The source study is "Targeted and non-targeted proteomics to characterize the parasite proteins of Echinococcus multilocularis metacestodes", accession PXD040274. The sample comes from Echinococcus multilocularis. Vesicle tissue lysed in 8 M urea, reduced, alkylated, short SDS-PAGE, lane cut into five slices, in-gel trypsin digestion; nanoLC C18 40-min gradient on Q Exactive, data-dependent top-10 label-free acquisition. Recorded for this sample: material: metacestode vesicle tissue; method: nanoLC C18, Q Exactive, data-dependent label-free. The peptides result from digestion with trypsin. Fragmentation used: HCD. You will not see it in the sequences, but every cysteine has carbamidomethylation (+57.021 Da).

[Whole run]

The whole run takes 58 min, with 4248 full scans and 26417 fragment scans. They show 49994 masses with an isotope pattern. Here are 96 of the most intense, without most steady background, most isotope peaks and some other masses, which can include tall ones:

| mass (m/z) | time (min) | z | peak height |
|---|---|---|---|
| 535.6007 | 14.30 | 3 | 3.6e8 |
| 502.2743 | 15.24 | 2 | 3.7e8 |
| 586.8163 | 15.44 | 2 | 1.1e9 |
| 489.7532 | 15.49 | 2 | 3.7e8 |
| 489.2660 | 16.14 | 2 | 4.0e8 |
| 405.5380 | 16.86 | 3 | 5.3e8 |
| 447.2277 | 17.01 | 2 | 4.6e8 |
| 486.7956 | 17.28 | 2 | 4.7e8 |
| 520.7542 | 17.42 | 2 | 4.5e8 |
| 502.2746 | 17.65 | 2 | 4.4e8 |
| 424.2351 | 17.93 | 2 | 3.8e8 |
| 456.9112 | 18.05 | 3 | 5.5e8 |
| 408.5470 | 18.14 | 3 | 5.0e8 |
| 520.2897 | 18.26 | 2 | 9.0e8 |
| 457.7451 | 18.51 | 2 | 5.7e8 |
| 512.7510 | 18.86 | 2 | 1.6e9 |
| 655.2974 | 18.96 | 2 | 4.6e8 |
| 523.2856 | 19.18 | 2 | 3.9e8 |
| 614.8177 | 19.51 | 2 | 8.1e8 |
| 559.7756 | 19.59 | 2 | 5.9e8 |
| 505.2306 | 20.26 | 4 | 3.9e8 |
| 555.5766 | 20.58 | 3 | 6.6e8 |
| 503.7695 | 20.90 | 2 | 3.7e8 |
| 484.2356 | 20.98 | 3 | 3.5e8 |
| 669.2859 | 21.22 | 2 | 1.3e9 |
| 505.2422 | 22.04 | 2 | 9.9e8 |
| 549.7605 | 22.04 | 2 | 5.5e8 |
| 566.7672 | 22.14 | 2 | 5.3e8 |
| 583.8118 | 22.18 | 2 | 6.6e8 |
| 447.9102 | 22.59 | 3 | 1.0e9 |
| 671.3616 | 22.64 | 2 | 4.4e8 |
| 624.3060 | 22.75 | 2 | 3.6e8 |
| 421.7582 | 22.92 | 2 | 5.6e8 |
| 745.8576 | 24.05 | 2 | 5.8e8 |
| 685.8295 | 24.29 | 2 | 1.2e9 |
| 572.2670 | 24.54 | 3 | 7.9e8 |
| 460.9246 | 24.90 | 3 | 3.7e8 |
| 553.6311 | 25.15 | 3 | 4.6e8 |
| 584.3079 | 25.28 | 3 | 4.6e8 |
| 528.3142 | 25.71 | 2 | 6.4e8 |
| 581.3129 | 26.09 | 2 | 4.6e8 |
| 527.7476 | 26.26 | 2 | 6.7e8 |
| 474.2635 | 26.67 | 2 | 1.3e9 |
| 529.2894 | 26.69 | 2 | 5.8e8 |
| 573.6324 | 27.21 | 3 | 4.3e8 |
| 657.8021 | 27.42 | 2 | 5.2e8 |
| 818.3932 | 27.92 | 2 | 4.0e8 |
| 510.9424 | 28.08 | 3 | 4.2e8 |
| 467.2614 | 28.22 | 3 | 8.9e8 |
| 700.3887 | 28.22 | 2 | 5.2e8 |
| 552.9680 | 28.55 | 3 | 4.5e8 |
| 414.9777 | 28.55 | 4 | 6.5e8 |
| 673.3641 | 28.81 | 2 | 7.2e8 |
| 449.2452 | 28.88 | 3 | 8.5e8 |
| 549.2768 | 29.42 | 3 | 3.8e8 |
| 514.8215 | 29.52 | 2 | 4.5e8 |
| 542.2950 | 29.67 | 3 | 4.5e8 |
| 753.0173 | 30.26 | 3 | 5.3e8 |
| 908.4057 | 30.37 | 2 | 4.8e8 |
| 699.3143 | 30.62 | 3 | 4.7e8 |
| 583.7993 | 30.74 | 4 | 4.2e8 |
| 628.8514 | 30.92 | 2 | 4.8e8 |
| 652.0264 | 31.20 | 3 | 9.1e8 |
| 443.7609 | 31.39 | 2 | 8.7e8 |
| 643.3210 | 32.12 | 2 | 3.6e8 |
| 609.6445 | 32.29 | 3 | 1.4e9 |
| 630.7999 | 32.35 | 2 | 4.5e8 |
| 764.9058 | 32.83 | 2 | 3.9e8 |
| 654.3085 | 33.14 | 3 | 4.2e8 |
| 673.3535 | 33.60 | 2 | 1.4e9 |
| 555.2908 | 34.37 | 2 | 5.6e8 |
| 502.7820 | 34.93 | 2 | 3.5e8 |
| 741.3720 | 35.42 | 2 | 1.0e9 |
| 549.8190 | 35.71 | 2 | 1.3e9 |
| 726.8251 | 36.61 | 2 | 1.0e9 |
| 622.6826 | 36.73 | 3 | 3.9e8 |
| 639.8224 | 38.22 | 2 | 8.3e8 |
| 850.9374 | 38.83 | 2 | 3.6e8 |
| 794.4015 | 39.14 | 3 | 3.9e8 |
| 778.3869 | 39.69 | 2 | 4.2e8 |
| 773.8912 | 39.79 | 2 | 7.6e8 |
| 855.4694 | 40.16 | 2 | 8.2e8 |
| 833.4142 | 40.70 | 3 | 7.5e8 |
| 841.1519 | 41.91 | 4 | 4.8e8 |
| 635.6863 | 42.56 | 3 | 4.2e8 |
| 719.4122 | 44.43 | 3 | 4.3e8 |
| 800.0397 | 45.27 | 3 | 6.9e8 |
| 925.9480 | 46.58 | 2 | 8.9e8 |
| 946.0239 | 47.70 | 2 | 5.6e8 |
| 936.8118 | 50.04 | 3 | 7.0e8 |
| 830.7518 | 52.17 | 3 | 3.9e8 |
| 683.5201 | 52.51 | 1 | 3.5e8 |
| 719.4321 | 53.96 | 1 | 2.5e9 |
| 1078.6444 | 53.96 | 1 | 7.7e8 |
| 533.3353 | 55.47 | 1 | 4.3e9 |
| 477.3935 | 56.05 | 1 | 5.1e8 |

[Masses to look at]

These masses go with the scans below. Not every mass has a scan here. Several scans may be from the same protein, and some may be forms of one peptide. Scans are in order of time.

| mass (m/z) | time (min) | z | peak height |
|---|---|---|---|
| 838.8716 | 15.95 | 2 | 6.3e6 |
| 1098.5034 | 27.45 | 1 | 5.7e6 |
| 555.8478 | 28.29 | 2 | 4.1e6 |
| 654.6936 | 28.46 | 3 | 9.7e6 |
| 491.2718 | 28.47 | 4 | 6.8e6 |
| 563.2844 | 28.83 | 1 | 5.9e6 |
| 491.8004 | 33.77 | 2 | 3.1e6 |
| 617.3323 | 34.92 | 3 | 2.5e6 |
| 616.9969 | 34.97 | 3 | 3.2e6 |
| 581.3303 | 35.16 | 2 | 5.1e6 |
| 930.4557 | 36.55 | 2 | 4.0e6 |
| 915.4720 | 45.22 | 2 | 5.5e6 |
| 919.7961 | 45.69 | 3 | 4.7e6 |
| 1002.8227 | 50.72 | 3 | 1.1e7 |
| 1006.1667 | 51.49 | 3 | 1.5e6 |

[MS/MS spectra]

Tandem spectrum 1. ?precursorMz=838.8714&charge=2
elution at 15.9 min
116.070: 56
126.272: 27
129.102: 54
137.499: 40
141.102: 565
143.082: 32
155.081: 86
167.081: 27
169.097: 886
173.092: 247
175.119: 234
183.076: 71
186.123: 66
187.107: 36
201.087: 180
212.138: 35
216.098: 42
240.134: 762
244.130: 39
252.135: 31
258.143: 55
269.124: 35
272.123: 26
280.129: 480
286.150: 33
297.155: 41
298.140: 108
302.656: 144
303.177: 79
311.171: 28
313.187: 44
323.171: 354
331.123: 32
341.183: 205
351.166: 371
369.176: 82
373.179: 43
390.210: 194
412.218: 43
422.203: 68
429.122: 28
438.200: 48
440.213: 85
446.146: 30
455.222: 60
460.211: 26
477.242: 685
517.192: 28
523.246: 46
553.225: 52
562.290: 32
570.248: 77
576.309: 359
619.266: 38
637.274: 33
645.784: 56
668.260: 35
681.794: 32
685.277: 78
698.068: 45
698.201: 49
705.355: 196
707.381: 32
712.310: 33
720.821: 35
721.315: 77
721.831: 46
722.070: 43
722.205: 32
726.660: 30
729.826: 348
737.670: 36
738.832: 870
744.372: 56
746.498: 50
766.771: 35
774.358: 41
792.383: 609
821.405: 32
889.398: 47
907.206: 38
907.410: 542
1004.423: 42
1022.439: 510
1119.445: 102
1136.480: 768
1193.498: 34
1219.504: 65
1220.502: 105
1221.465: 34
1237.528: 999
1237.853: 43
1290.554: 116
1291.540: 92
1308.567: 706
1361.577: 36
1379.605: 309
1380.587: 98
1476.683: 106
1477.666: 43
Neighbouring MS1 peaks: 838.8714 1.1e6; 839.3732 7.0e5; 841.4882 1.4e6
Marked peaks: y11 (1237.528) | int AP (169.097) | y14 2+ (738.832) | y10 (1136.480) | int APA (240.134) | y12 (1308.567) | y4 (477.242) | y7 (792.383) | int AP-CO (141.102) | y8 (907.410) | y9 (1022.439) | b3-H2O (280.129) | b4-H2O (351.166) | y5 (576.309) | y14-H2O 2+ (729.826) | y13 (1379.605) | a2 (173.092) | y1 (175.119) | a4 (341.183) | y6 (705.355) | y3 (390.210) | b2 (201.087) | y12-H2O (1290.554) | b3 (298.140) | y11-NH3 (1220.502) | y10-NH3 (1119.445) | y12-NH3 (1291.540) | b5 (440.213) | b4 (369.176) | y2 (303.177) | int PAATND (570.248) | b2-H2O (183.076) | b5-H2O (422.203) | int PAATN (455.222) | y12-H2O 2+ (645.784) | y8-H2O (889.398) | b6-H2O (523.246) | a5 (412.218) | y3-NH3 (373.179) | y9-H2O (1004.423) | int TN (216.098) | int AAT (244.130) | y11 2+ (619.266) | int VS (187.107) | y2-NH3 (286.150) | int AA (143.082) | int TND (331.123) | y13-NH3 2+ (681.794) | int APAA (311.171) | y4-NH3 (460.211)
Likeliest peptide: EAPAATNDDSEVSSQR, probability 99%

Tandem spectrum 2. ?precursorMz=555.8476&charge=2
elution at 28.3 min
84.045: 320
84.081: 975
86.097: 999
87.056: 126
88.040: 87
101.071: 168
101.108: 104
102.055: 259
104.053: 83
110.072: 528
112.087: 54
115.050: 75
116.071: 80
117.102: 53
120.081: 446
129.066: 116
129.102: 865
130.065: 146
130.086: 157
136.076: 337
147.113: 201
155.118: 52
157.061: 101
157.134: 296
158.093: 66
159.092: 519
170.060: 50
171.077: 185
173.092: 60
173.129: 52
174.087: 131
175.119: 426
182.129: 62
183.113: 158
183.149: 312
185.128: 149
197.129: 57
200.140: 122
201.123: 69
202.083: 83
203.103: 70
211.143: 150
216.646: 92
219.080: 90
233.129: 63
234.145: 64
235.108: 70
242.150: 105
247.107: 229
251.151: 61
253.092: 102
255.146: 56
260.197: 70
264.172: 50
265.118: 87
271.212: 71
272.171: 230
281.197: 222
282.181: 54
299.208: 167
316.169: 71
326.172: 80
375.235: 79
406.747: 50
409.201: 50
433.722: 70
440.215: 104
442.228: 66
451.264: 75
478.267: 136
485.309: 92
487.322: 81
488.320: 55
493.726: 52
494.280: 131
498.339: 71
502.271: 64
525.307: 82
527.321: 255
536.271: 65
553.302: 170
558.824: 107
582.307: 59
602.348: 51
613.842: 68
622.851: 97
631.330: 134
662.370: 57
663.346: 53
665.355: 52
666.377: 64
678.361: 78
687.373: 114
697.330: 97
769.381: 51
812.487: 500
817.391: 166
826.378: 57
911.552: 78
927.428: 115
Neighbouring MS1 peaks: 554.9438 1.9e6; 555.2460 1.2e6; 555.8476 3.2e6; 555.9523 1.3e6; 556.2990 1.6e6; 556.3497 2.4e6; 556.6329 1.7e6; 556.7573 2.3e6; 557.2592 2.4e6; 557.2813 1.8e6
Marked peaks: L/I immonium (86.097) | K-NH3 immonium (84.081) | y1-H2O (129.102) | y7 (812.487) | b3-H2O (281.197) | y1 (147.113) | b3 (299.208) | b2-NH3 (183.113) | y1-NH3 (130.086) | N immonium (87.056) | b2 (200.140) | a1 (101.108) | int PLDN (440.215) | D immonium (88.040) | y4 (487.322) | int PLD (326.172) | y8 (911.552) | a3 (271.212) | y2 (260.197) | int PLDNLL (666.377) | b2-H2O (182.129) | b3-NH3 (282.181) | y5 (602.348) | y7 2+ (406.747)
Likeliest peptide: KAVPLDNLLK, probability 99%

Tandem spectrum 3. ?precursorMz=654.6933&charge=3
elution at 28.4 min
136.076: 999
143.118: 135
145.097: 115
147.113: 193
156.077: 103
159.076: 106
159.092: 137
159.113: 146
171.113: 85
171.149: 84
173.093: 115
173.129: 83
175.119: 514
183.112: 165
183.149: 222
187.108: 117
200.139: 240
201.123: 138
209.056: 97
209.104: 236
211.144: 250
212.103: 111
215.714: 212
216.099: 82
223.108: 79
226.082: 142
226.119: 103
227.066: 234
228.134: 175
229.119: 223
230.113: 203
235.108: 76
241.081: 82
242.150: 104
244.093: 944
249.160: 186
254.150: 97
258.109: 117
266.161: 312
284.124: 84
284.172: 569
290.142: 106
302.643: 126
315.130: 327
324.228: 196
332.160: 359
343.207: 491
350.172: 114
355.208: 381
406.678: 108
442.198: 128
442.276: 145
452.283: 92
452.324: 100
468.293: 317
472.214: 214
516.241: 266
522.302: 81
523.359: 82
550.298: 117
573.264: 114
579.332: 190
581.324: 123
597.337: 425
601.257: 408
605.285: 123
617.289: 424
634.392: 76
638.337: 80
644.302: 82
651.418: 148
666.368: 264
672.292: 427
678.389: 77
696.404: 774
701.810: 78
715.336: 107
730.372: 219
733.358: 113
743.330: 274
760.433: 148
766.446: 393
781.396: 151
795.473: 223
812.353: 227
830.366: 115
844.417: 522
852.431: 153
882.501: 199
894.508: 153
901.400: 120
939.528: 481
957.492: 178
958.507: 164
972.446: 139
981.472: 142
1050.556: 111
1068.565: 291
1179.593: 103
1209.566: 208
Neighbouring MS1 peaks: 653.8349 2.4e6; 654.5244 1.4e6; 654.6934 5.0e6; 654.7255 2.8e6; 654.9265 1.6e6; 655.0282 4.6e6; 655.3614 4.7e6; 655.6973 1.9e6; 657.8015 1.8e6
Marked peaks: b2 (244.093) | y6 (696.404) | y2 (284.172) | y9 (939.528) | y5 (597.337) | b7 (766.446) | y3 (355.208) | b3 (315.130) | y4 (468.293) | y2-H2O (266.161) | y10 (1068.565) | b2-NH3 (227.066) | y7 (795.473) | y8 (882.501) | int PLL (324.228) | y1 (147.113) | b8 (894.508) | y14 2+ (760.433) | b2-H2O (226.082) | y10-H2O (1050.556) | y11-NH3 (1179.593) | int KPLL (452.324) | a2 (216.099) | y6-H2O (678.389)
Likeliest peptide: DQAKPLLQEGSVVEIAHK, probability 99%
Looks chimeric with: VSYINITPEDR (2+), giving y1 (175.119) | b2 (187.108) | b3 (350.172) | y4 (516.241) | y5 (617.289) | y6 (730.372) | y7 (844.417)

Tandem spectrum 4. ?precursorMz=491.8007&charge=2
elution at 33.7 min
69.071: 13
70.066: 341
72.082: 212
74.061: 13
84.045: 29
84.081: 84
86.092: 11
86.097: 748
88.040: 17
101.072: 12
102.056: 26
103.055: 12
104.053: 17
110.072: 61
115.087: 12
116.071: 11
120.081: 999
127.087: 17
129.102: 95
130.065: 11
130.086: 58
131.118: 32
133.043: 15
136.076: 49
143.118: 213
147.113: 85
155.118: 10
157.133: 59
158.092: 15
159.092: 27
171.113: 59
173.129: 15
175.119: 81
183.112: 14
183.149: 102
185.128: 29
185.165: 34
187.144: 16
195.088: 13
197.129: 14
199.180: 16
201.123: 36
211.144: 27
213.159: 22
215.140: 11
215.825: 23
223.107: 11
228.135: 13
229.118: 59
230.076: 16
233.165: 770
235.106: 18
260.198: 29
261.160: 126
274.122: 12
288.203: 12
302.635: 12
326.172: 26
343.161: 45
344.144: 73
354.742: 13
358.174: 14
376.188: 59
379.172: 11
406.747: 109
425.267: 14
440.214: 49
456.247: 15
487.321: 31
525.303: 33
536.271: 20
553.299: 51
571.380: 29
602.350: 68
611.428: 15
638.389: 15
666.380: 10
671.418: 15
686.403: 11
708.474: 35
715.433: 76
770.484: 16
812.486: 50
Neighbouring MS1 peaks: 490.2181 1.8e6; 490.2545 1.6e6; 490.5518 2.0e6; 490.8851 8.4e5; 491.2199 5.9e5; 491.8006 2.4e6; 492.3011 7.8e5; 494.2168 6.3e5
Relative to scan 2, the neutral mass is about 128.09 Da lighter. Recurring here: that scan's y1, y2, y4, y5, y7 and y7 2+. Moved by the same mass: that scan's b3 to 171.113 (b2 here).
Marked peaks: L/I immonium (86.097) | P immonium (70.066) | a2 (143.118) | V immonium (72.082) | y7 2+ (406.747) | y1-H2O (129.102) | y1 (147.113) | K-NH3 immonium (84.081) | y6 (715.433) | y5 (602.350) | b2 (171.113) | y1-NH3 (130.086) | int PLDNL (553.299) | y7 (812.486) | int PLDN (440.214) | int LDN (343.161) | y4 (487.321) | y2 (260.198) | int PLD (326.172) | D immonium (88.040) | int LDNL (456.247) | int PLDNLL (666.380)
Likeliest peptide: AVPLDNLLK, probability 99%

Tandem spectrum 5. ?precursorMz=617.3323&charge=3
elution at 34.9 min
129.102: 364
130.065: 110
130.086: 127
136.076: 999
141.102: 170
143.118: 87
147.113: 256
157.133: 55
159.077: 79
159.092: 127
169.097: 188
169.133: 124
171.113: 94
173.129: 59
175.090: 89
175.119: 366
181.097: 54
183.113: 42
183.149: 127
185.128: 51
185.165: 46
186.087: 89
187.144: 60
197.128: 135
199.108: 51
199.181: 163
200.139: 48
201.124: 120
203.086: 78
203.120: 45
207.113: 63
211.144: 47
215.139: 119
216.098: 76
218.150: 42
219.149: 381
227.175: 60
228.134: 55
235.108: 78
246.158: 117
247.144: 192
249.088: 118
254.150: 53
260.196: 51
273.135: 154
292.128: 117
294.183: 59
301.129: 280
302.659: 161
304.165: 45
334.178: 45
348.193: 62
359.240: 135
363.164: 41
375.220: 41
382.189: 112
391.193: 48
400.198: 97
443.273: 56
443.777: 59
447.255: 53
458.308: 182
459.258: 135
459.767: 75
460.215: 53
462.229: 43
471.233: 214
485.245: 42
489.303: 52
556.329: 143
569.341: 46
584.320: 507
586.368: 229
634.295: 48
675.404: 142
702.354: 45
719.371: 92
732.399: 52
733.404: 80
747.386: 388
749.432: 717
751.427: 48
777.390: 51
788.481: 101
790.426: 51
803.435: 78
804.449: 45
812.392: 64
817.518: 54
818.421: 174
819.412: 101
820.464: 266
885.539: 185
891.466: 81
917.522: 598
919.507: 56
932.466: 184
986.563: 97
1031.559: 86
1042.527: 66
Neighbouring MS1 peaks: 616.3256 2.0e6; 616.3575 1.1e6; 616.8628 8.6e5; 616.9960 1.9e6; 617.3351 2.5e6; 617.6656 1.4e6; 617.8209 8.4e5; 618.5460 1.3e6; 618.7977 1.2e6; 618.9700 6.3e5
Marked peaks: Y immonium (136.076) | y6 (749.432) | y8 (917.522) | b5 (584.320) | b6 (747.386) | y1 (175.119) | b2 (301.129) | y7 (820.464) | y5 (586.368) | b4 (471.233) | int PA (169.097) | b8 (932.466) | y4 (458.308) | b7 (818.421) | int PA-CO (141.102) | a2 (273.135) | y8 2+ (459.258) | y3 (359.240) | y2 (246.158) | int YQ (292.128) | b3-H2O (382.189) | b3 (400.198) | int VA (171.113) | int AN (186.087) | int VA-CO (143.118) | y9 (1031.559) | y6-NH3 13C (733.404) | int YA (235.108) | y7-NH3 (803.435) | int YA-CO (207.113) | int ALY (348.193) | int AL-CO (157.133) | int QV (228.134) | y6-NH3 (732.399) | a7 (790.426) | int AL (185.128) | int QV-CO (200.139) | y5-NH3 (569.341) | int YVA (334.178) | int AYQ (363.164) | y6 2+ (375.220)
Likeliest peptide: HYVALYANPAYQVLAR as its M+1 isotope, probability 99%

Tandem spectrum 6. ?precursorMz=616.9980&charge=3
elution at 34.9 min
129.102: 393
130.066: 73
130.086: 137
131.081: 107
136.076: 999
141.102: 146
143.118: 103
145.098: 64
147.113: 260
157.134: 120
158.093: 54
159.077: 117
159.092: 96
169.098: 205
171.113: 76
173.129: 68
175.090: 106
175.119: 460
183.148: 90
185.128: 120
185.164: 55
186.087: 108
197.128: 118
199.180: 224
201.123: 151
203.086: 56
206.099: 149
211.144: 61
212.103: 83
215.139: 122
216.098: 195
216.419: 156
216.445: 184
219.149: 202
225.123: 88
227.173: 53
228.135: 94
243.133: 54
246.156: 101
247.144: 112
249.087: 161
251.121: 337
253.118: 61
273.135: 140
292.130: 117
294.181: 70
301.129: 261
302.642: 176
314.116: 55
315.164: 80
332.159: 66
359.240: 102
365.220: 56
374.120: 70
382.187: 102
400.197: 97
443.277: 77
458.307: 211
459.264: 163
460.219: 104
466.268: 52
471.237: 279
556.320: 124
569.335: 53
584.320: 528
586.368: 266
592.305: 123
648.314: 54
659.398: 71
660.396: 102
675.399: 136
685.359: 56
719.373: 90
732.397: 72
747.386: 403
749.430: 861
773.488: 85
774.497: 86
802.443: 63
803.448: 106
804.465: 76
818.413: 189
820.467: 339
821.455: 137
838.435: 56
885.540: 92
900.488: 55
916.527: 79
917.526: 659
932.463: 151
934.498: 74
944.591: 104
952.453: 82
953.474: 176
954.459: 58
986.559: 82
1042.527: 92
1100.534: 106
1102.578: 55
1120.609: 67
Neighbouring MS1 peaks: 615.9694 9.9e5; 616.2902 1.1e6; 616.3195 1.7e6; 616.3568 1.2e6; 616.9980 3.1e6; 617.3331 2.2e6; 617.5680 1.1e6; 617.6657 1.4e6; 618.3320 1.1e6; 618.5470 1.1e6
Marked peaks: Y immonium (136.076) | y6 (749.430) | y8 (917.526) | b5 (584.320) | y1 (175.119) | b6 (747.386) | y7 (820.467) | b4 (471.237) | y5 (586.368) | b2 (301.129) | y4 (458.307) | int PA (169.098) | b7 (818.413) | y8 2+ (459.264) | b8 (932.463) | int PA-CO (141.102) | a2 (273.135) | a5 (556.320) | int AL (185.128) | int AL-CO (157.134) | int YQ (292.130) | int AN (186.087) | y7-NH3 (803.448) | int PAYQ (460.219) | int VA-CO (143.118) | y3 (359.240) | b3-H2O (382.187) | y2 (246.156) | b3 (400.197) | int QV (228.135) | int NP (212.103) | int VA (171.113) | y6-NH3 (732.397) | int PAY (332.159) | y8-NH3 (900.488) | y1-NH3 (158.093) | y5-NH3 (569.335)
Likeliest peptide: HYVALYANPAYQVLAR, probability 99%

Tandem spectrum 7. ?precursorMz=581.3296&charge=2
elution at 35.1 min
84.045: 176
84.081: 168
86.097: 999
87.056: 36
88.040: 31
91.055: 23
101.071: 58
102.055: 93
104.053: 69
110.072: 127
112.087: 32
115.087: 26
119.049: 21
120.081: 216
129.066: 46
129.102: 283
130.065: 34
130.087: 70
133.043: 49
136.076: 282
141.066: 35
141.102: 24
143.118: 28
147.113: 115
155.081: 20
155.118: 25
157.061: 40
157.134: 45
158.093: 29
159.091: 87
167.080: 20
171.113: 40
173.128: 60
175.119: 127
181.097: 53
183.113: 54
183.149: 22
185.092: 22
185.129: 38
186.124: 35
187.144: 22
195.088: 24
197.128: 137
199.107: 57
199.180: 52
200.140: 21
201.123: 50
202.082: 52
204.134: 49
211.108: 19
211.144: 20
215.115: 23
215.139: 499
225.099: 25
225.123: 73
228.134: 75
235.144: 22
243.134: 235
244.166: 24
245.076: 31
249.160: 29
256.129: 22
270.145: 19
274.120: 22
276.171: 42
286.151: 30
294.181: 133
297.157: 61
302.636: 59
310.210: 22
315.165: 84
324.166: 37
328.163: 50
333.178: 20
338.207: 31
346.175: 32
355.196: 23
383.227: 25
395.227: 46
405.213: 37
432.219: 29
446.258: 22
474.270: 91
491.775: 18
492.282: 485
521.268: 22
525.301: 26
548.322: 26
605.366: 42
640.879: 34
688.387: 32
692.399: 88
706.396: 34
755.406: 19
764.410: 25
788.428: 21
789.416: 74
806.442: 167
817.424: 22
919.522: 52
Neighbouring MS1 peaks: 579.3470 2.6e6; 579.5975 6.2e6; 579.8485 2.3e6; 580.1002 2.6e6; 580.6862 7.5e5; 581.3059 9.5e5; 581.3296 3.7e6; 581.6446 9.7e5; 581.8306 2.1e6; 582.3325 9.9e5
Marked peaks: L/I immonium (86.097) | a2 (215.139) | y4 (492.282) | y1-H2O (129.102) | b2 (243.134) | F immonium (120.081) | E-H2O immonium (84.045) | K-NH3 immonium (84.081) | y7 (806.442) | y2 (294.181) | y1 (147.113) | a1 (102.055) | y4-H2O (474.270) | y6 (692.399) | int INS (315.165) | int IN (228.134) | y7-NH3 (789.416) | b2-H2O (225.123) | y1-NH3 (130.087) | int INS-H2O (297.157) | int SL-CO (173.128) | int PT (199.107) | int SL-H2O (183.113) | int PT-H2O (181.097) | int NS (202.082) | y8 (919.522) | int PTF-H2O (328.163) | int SL (201.123) | y3 (395.227) | y2-H2O (276.171) | y5 (605.366) | int PT-CO (171.113) | N immonium (87.056) | int PTF (346.175) | b3-H2O (338.207) | int LP-CO (183.149) | y7-H2O (788.428) | int IN-CO (200.140) | int LP (211.144)
Likeliest peptide: ELINSLPTFK, probability 99%

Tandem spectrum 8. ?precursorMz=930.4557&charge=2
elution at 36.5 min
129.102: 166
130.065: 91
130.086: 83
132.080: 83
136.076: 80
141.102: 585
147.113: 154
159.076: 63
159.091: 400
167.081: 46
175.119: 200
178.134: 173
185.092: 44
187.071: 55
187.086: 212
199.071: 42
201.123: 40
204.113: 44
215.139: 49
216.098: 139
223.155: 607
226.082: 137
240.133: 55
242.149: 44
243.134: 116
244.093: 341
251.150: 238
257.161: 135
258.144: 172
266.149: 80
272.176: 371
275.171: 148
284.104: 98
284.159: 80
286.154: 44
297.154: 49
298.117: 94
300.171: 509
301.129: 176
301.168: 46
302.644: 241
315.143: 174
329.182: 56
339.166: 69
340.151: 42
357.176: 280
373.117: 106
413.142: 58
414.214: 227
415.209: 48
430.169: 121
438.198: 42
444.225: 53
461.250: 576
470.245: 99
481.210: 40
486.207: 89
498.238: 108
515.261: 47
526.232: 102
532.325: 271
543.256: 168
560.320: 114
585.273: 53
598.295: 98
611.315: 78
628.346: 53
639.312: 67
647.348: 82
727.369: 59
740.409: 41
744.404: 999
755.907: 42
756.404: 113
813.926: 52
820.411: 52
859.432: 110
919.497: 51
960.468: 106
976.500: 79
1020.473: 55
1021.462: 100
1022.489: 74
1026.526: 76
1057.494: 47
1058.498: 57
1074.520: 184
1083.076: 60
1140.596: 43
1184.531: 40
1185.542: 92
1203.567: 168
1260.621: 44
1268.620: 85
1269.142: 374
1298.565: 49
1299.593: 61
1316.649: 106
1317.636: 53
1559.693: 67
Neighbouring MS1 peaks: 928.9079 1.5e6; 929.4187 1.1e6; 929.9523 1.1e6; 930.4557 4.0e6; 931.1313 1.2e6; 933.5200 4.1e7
Marked peaks: y6 (744.404) | y3 (461.250) | b2 (300.171) | W immonium (159.091) | a2 (272.176) | int NEL (357.176) | b3 (414.214) | y9 (1074.520) | y2-NH3 (258.144) | b4 (543.256) | y10 (1203.567) | y1-H2O (129.102) | y1 (147.113) | y2 (275.171) | y2-H2O (257.161) | int WNE (430.169) | y4 (560.320) | y7 (859.432) | y11 (1316.649) | b4-NH3 (526.232) | int PSVWQ (598.295) | y1-NH3 (130.086) | y5 (647.348) | int PSV (284.159) | int PSV-H2O (266.149) | int NEL-H2O (339.166) | b5-NH3 (639.312) | b11 (1299.593) | y9-NH3 13C (1058.498) | y3-NH3 (444.225) | y9-NH3 (1057.494) | a4 (515.261)
Likeliest peptide: LWNELENTDPSVWQK as its M+1 isotope, probability 99%

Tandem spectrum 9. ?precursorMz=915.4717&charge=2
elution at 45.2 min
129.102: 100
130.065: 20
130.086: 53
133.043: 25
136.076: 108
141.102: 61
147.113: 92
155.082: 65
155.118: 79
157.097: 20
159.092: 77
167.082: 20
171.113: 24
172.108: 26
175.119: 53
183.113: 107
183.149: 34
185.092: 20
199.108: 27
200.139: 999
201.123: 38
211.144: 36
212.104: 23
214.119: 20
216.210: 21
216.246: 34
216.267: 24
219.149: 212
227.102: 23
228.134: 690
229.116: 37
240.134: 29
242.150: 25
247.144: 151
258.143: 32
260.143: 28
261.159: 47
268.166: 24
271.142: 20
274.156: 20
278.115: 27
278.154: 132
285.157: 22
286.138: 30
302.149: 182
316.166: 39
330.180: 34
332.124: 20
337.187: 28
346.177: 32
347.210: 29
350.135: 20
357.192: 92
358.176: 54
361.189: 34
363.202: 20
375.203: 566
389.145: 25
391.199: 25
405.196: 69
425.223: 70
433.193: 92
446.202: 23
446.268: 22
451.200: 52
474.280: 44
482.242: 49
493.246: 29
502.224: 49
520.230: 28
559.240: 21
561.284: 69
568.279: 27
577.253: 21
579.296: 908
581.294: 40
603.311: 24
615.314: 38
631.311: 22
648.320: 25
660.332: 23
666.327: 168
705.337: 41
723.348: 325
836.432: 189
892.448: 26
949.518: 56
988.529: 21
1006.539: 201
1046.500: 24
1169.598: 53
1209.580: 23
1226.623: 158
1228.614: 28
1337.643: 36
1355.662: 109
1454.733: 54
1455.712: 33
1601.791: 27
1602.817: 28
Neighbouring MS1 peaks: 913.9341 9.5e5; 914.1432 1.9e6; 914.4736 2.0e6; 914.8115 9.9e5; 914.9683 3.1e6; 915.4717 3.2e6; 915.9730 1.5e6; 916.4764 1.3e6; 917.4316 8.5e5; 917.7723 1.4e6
Marked peaks: a2 (200.139) | y5 (579.296) | b2 (228.134) | b3 (375.203) | y7 (723.348) | int FV-CO (219.149) | y10 (1006.539) | y8 (836.432) | int PGF (302.149) | y6 (666.327) | y12 (1226.623) | int FV (247.144) | y2 (278.154) | y13 (1355.662) | Y immonium (136.076) | y1-H2O (129.102) | int PGFM (433.193) | b3-H2O (357.192) | y1 (147.113) | y3 (425.223) | int PG (155.082) | y9 (949.518) | y14 (1454.733) | b3-NH3 (358.176) | y1-NH3 (130.086) | y11 (1169.598) | y4 (482.242) | int IF (261.159) | y7-H2O (705.337) | int VE-CO (201.123) | int VE (229.116) | y13-H2O (1337.643) | int LGS (258.143) | int VEG (286.138) | int LGS-H2O (240.134) | a3 (347.210) | y2-H2O (260.143) | int GYG (278.115) | y15 (1601.791) | y6-H2O (648.320) | int GYGL (391.199) | b5 (603.311) | int GL (171.113) | b6 (660.332) | y10-H2O (988.529) | int EGY-H2O (332.124) | int EGY (350.135) | int SP-CO (157.097) | int SP (185.092) | int SP-H2O (167.082)
Likeliest peptide: NIFVEGYGLLGSPGFMK as its M+1 isotope, probability 99%

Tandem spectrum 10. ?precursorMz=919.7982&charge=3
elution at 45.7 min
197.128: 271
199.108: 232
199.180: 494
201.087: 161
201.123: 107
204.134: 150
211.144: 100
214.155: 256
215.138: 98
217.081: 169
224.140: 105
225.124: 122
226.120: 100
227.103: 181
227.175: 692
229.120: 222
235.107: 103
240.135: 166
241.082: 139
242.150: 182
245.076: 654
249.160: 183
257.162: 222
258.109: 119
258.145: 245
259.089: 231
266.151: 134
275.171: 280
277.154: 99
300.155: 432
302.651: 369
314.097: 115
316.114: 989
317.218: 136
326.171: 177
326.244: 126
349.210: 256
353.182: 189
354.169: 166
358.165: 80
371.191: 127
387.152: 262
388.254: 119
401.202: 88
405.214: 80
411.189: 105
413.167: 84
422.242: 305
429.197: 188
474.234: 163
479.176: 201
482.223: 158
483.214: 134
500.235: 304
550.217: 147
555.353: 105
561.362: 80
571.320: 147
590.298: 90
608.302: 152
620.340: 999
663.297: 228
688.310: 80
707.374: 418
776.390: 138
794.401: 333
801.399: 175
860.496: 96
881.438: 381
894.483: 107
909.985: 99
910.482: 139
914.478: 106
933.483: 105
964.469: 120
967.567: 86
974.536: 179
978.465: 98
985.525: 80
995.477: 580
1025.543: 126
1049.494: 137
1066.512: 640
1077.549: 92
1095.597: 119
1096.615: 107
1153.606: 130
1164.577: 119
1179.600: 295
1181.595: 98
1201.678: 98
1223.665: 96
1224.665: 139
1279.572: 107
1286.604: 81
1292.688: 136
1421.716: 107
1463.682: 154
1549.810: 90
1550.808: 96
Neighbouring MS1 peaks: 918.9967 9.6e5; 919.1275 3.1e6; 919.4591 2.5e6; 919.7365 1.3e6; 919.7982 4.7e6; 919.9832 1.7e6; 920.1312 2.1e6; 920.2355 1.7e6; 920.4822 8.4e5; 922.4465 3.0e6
Marked peaks: y5 (620.340) | int DEA (316.114) | y10 (1066.512) | y9 (995.477) | b3 (300.155) | y6 (707.374) | y8 (881.438) | y7 (794.401) | y3 (422.242) | b5 (500.235) | y11 (1179.600) | y2 (275.171) | y2-NH3 (258.145) | b6 (663.297) | y2-H2O (257.162) | int DEAY (479.176) | b4 (429.197) | int PTFQ (474.234) | b5-H2O (482.223) | b13 (1463.682) | b7 (776.390) | y10-NH3 (1049.494) | y12 (1292.688) | y13 (1421.716) | b4-H2O (411.189) | y9-NH3 (978.465) | y14 13C (1550.808) | y11 2+ (590.298) | y14 (1549.810) | a4 (401.202) | y3-NH3 (405.214)
Likeliest peptide: AIDEAYLDESVKELLANSSSPTFQK as its M+2 isotope, probability 99%

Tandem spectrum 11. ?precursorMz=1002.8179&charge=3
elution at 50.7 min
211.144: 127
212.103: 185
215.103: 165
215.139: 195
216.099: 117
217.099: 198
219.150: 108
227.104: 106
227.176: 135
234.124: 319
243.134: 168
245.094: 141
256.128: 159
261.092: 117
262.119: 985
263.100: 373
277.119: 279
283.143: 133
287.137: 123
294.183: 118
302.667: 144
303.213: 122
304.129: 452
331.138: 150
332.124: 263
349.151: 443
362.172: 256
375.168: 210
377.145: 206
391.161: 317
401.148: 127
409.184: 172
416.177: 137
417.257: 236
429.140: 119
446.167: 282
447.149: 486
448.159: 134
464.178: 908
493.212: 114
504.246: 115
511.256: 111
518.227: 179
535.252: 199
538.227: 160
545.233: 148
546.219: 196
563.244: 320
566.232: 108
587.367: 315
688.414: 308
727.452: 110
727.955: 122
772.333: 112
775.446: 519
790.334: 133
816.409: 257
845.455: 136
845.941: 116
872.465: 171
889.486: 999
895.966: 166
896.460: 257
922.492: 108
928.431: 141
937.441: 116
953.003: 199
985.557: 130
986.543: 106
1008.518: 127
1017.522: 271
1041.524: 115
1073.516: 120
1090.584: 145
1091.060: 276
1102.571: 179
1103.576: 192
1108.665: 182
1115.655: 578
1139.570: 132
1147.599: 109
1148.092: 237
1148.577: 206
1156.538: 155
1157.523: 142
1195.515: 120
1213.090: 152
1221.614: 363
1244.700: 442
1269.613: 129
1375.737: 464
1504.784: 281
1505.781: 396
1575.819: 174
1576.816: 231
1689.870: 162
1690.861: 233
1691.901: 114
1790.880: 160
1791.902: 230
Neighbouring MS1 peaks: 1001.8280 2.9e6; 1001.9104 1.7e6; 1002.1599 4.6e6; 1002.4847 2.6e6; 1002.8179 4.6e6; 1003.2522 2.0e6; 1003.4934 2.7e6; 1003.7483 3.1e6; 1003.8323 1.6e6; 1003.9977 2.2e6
Marked peaks: y8 (889.486) | int NF (262.119) | b4 (464.178) | y10 (1115.655) | y7 (775.446) | b4-NH3 (447.149) | y12 (1375.737) | b3 (349.151) | y11 (1244.700) | y13 13C (1505.781) | y21 2+ (1221.614) | b5 (563.244) | int NF-CO (234.124) | int NFE (391.161) | y5 (587.367) | y6 (688.414) | b4-H2O (446.167) | y13 (1504.784) | int FE (277.119) | y19 2+ (1091.060) | y18 2+ (1017.522) | b3-NH3 (332.124) | y16 2+ (896.460) | int FDV (362.172) | y3 (417.257) | y15 (1690.861) | y14 13C (1576.816) | y16 (1791.902) | int NFD (377.145) | a5 (535.252) | y17 2+ (953.003) | b5-NH3 (546.219) | int LT (215.139) | y14 (1575.819) | y8-NH3 (872.465) | int EL (243.134) | int DV (215.103) | int FNFE (538.227) | y21-NH3 2+ (1213.090) | b3-H2O (331.138) | b5-H2O (545.233) | int IL (227.176) | y20-NH3 2+ (1139.570) | y9-NH3 (985.557) | y18-H2O 2+ (1008.518) | y2 (303.213) | y5 2+ (294.183) | int EM (261.092) | y15 2+ (845.941) | int NFEL (504.246)
Likeliest peptide: SNFDVFNFELTN(+0.98)AEMEILNSTGLNKR as its M+2 isotope, probability 90%

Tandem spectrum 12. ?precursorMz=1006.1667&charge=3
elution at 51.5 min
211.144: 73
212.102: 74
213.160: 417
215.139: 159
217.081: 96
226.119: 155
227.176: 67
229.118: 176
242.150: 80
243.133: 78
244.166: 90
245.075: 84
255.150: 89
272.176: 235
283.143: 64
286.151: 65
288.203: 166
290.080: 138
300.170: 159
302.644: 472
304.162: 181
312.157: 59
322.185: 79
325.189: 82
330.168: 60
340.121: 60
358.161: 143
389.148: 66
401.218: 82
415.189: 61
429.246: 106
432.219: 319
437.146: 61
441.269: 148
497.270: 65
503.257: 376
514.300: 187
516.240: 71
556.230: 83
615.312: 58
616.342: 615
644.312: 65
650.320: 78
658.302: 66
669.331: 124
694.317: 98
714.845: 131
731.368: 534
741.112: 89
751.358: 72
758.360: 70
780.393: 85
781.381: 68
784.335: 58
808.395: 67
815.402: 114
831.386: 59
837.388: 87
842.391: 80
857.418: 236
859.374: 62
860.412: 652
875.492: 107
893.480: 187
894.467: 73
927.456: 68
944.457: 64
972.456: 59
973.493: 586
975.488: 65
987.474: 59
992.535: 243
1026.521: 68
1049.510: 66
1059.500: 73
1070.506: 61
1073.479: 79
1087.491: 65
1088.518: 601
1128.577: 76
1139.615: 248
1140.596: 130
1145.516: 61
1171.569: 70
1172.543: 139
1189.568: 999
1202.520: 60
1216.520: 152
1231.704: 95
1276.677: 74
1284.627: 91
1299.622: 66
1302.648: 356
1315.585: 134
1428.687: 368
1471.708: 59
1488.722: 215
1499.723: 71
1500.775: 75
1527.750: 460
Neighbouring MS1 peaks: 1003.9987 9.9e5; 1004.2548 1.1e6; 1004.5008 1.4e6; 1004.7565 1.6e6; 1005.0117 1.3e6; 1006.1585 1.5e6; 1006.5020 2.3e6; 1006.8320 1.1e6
Marked peaks: y10 (1189.568) | y7 (860.412) | y5 (616.342) | y9 (1088.518) | y8 (973.493) | y6 (731.368) | b13 (1527.750) | b2 (213.160) | y4 (503.257) | b12 (1428.687) | y11 (1302.648) | y3 (432.219) | b10 (1139.615) | b9 (992.535) | b14 2+ (857.418) | int WL-CO (272.176) | y12 (1488.722) | b8 (893.480) | y2 (304.162) | int LD (229.118) | int WL (300.170) | int LT (215.139) | b4 (441.269) | int DLE (358.161) | y10-NH3 (1172.543) | int CE (290.080) | b12 2+ (714.845) | int TD (217.081) | y11-H2O (1284.627) | int ED (245.075) | int WLT (401.218) | y7-H2O (842.391) | int LE (243.133) | b11 2+ (650.320) | y10-H2O (1171.569) | int CEV (389.148) | b11 (1299.622) | y2-H2O (286.151) | y3-NH3 (415.189) | int FCE (437.146) | y9-H2O (1070.506) | int LTD (330.168) | int LTD-H2O (312.157) | y12-NH3 (1471.708)
Likeliest peptide: LVLDISDHVFCEVWLTDLEDLAQER as its M+1 isotope, probability 99%

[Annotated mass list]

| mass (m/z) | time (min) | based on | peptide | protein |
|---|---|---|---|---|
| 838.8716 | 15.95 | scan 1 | EAPAATNDDSEVSSQR | Peptide N(4) (N acetyl beta) (A0A068XV94) |
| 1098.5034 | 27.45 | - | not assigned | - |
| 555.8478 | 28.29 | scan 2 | KAVPLDNLLK | Peptide N(4) (N acetyl beta) (A0A068XV94) |
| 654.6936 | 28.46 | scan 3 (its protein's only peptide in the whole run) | DQAKPLLQEGSVVEIAHK | Aldo keto reductase family 1 member B4 (A0A087VZT1) (rests on one peptide) |
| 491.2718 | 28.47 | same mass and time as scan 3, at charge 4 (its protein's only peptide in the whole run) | DQAKPLLQEGSVVEIAHK | Aldo keto reductase family 1 member B4 (A0A087VZT1) (rests on one peptide) |
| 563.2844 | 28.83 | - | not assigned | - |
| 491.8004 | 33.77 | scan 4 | AVPLDNLLK | Peptide N(4) (N acetyl beta) (A0A068XV94) |
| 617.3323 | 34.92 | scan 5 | HYVALYANPAYQVLAR as its M+1 isotope | Peptide N(4) (N acetyl beta) (A0A068XV94) |
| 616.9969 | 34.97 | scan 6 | HYVALYANPAYQVLAR | Peptide N(4) (N acetyl beta) (A0A068XV94) |
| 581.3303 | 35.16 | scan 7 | ELINSLPTFK | Peptide N(4) (N acetyl beta) (A0A068XV94) |
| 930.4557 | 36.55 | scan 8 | LWNELENTDPSVWQK as its M+1 isotope | Peptide N(4) (N acetyl beta) (A0A068XV94) |
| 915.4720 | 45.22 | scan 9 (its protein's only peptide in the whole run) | NIFVEGYGLLGSPGFMK as its M+1 isotope | Aldo keto reductase family 1 member B4 (A0A087VZT1) (rests on one peptide) |
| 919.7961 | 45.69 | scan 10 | AIDEAYLDESVKELLANSSSPTFQK as its M+2 isotope | Peptide N(4) (N acetyl beta) (A0A068XV94) |
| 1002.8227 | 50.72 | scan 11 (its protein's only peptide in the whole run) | SNFDVFNFELTN(+0.98)AEMEILNSTGLNKR as its M+2 isotope | Aldo keto reductase family 1 member B4 (A0A087VZT1) (rests on one peptide) |
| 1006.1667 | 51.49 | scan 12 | LVLDISDHVFCEVWLTDLEDLAQER as its M+1 isotope | Peptide N(4) (N acetyl beta) (A0A068XV94) |

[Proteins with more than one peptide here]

- Scans 1, 2, 4, 5, 6, 7, 8, 10 and 12: 8 peptides of Peptide N(4) (N acetyl beta) (EmuJ_000316900, A0A068XV94). These scans cover residues 72-81, 103-127, 226-251, 392-416, 606-621 and 744-758 of its 789 residues.
- Scans 3, 9 and 11: 3 peptides of Aldo keto reductase family 1 member B4 (EmuJ_000156300, A0A087VZT1). These scans cover residues 58-92 and 124-149 of its 340 residues.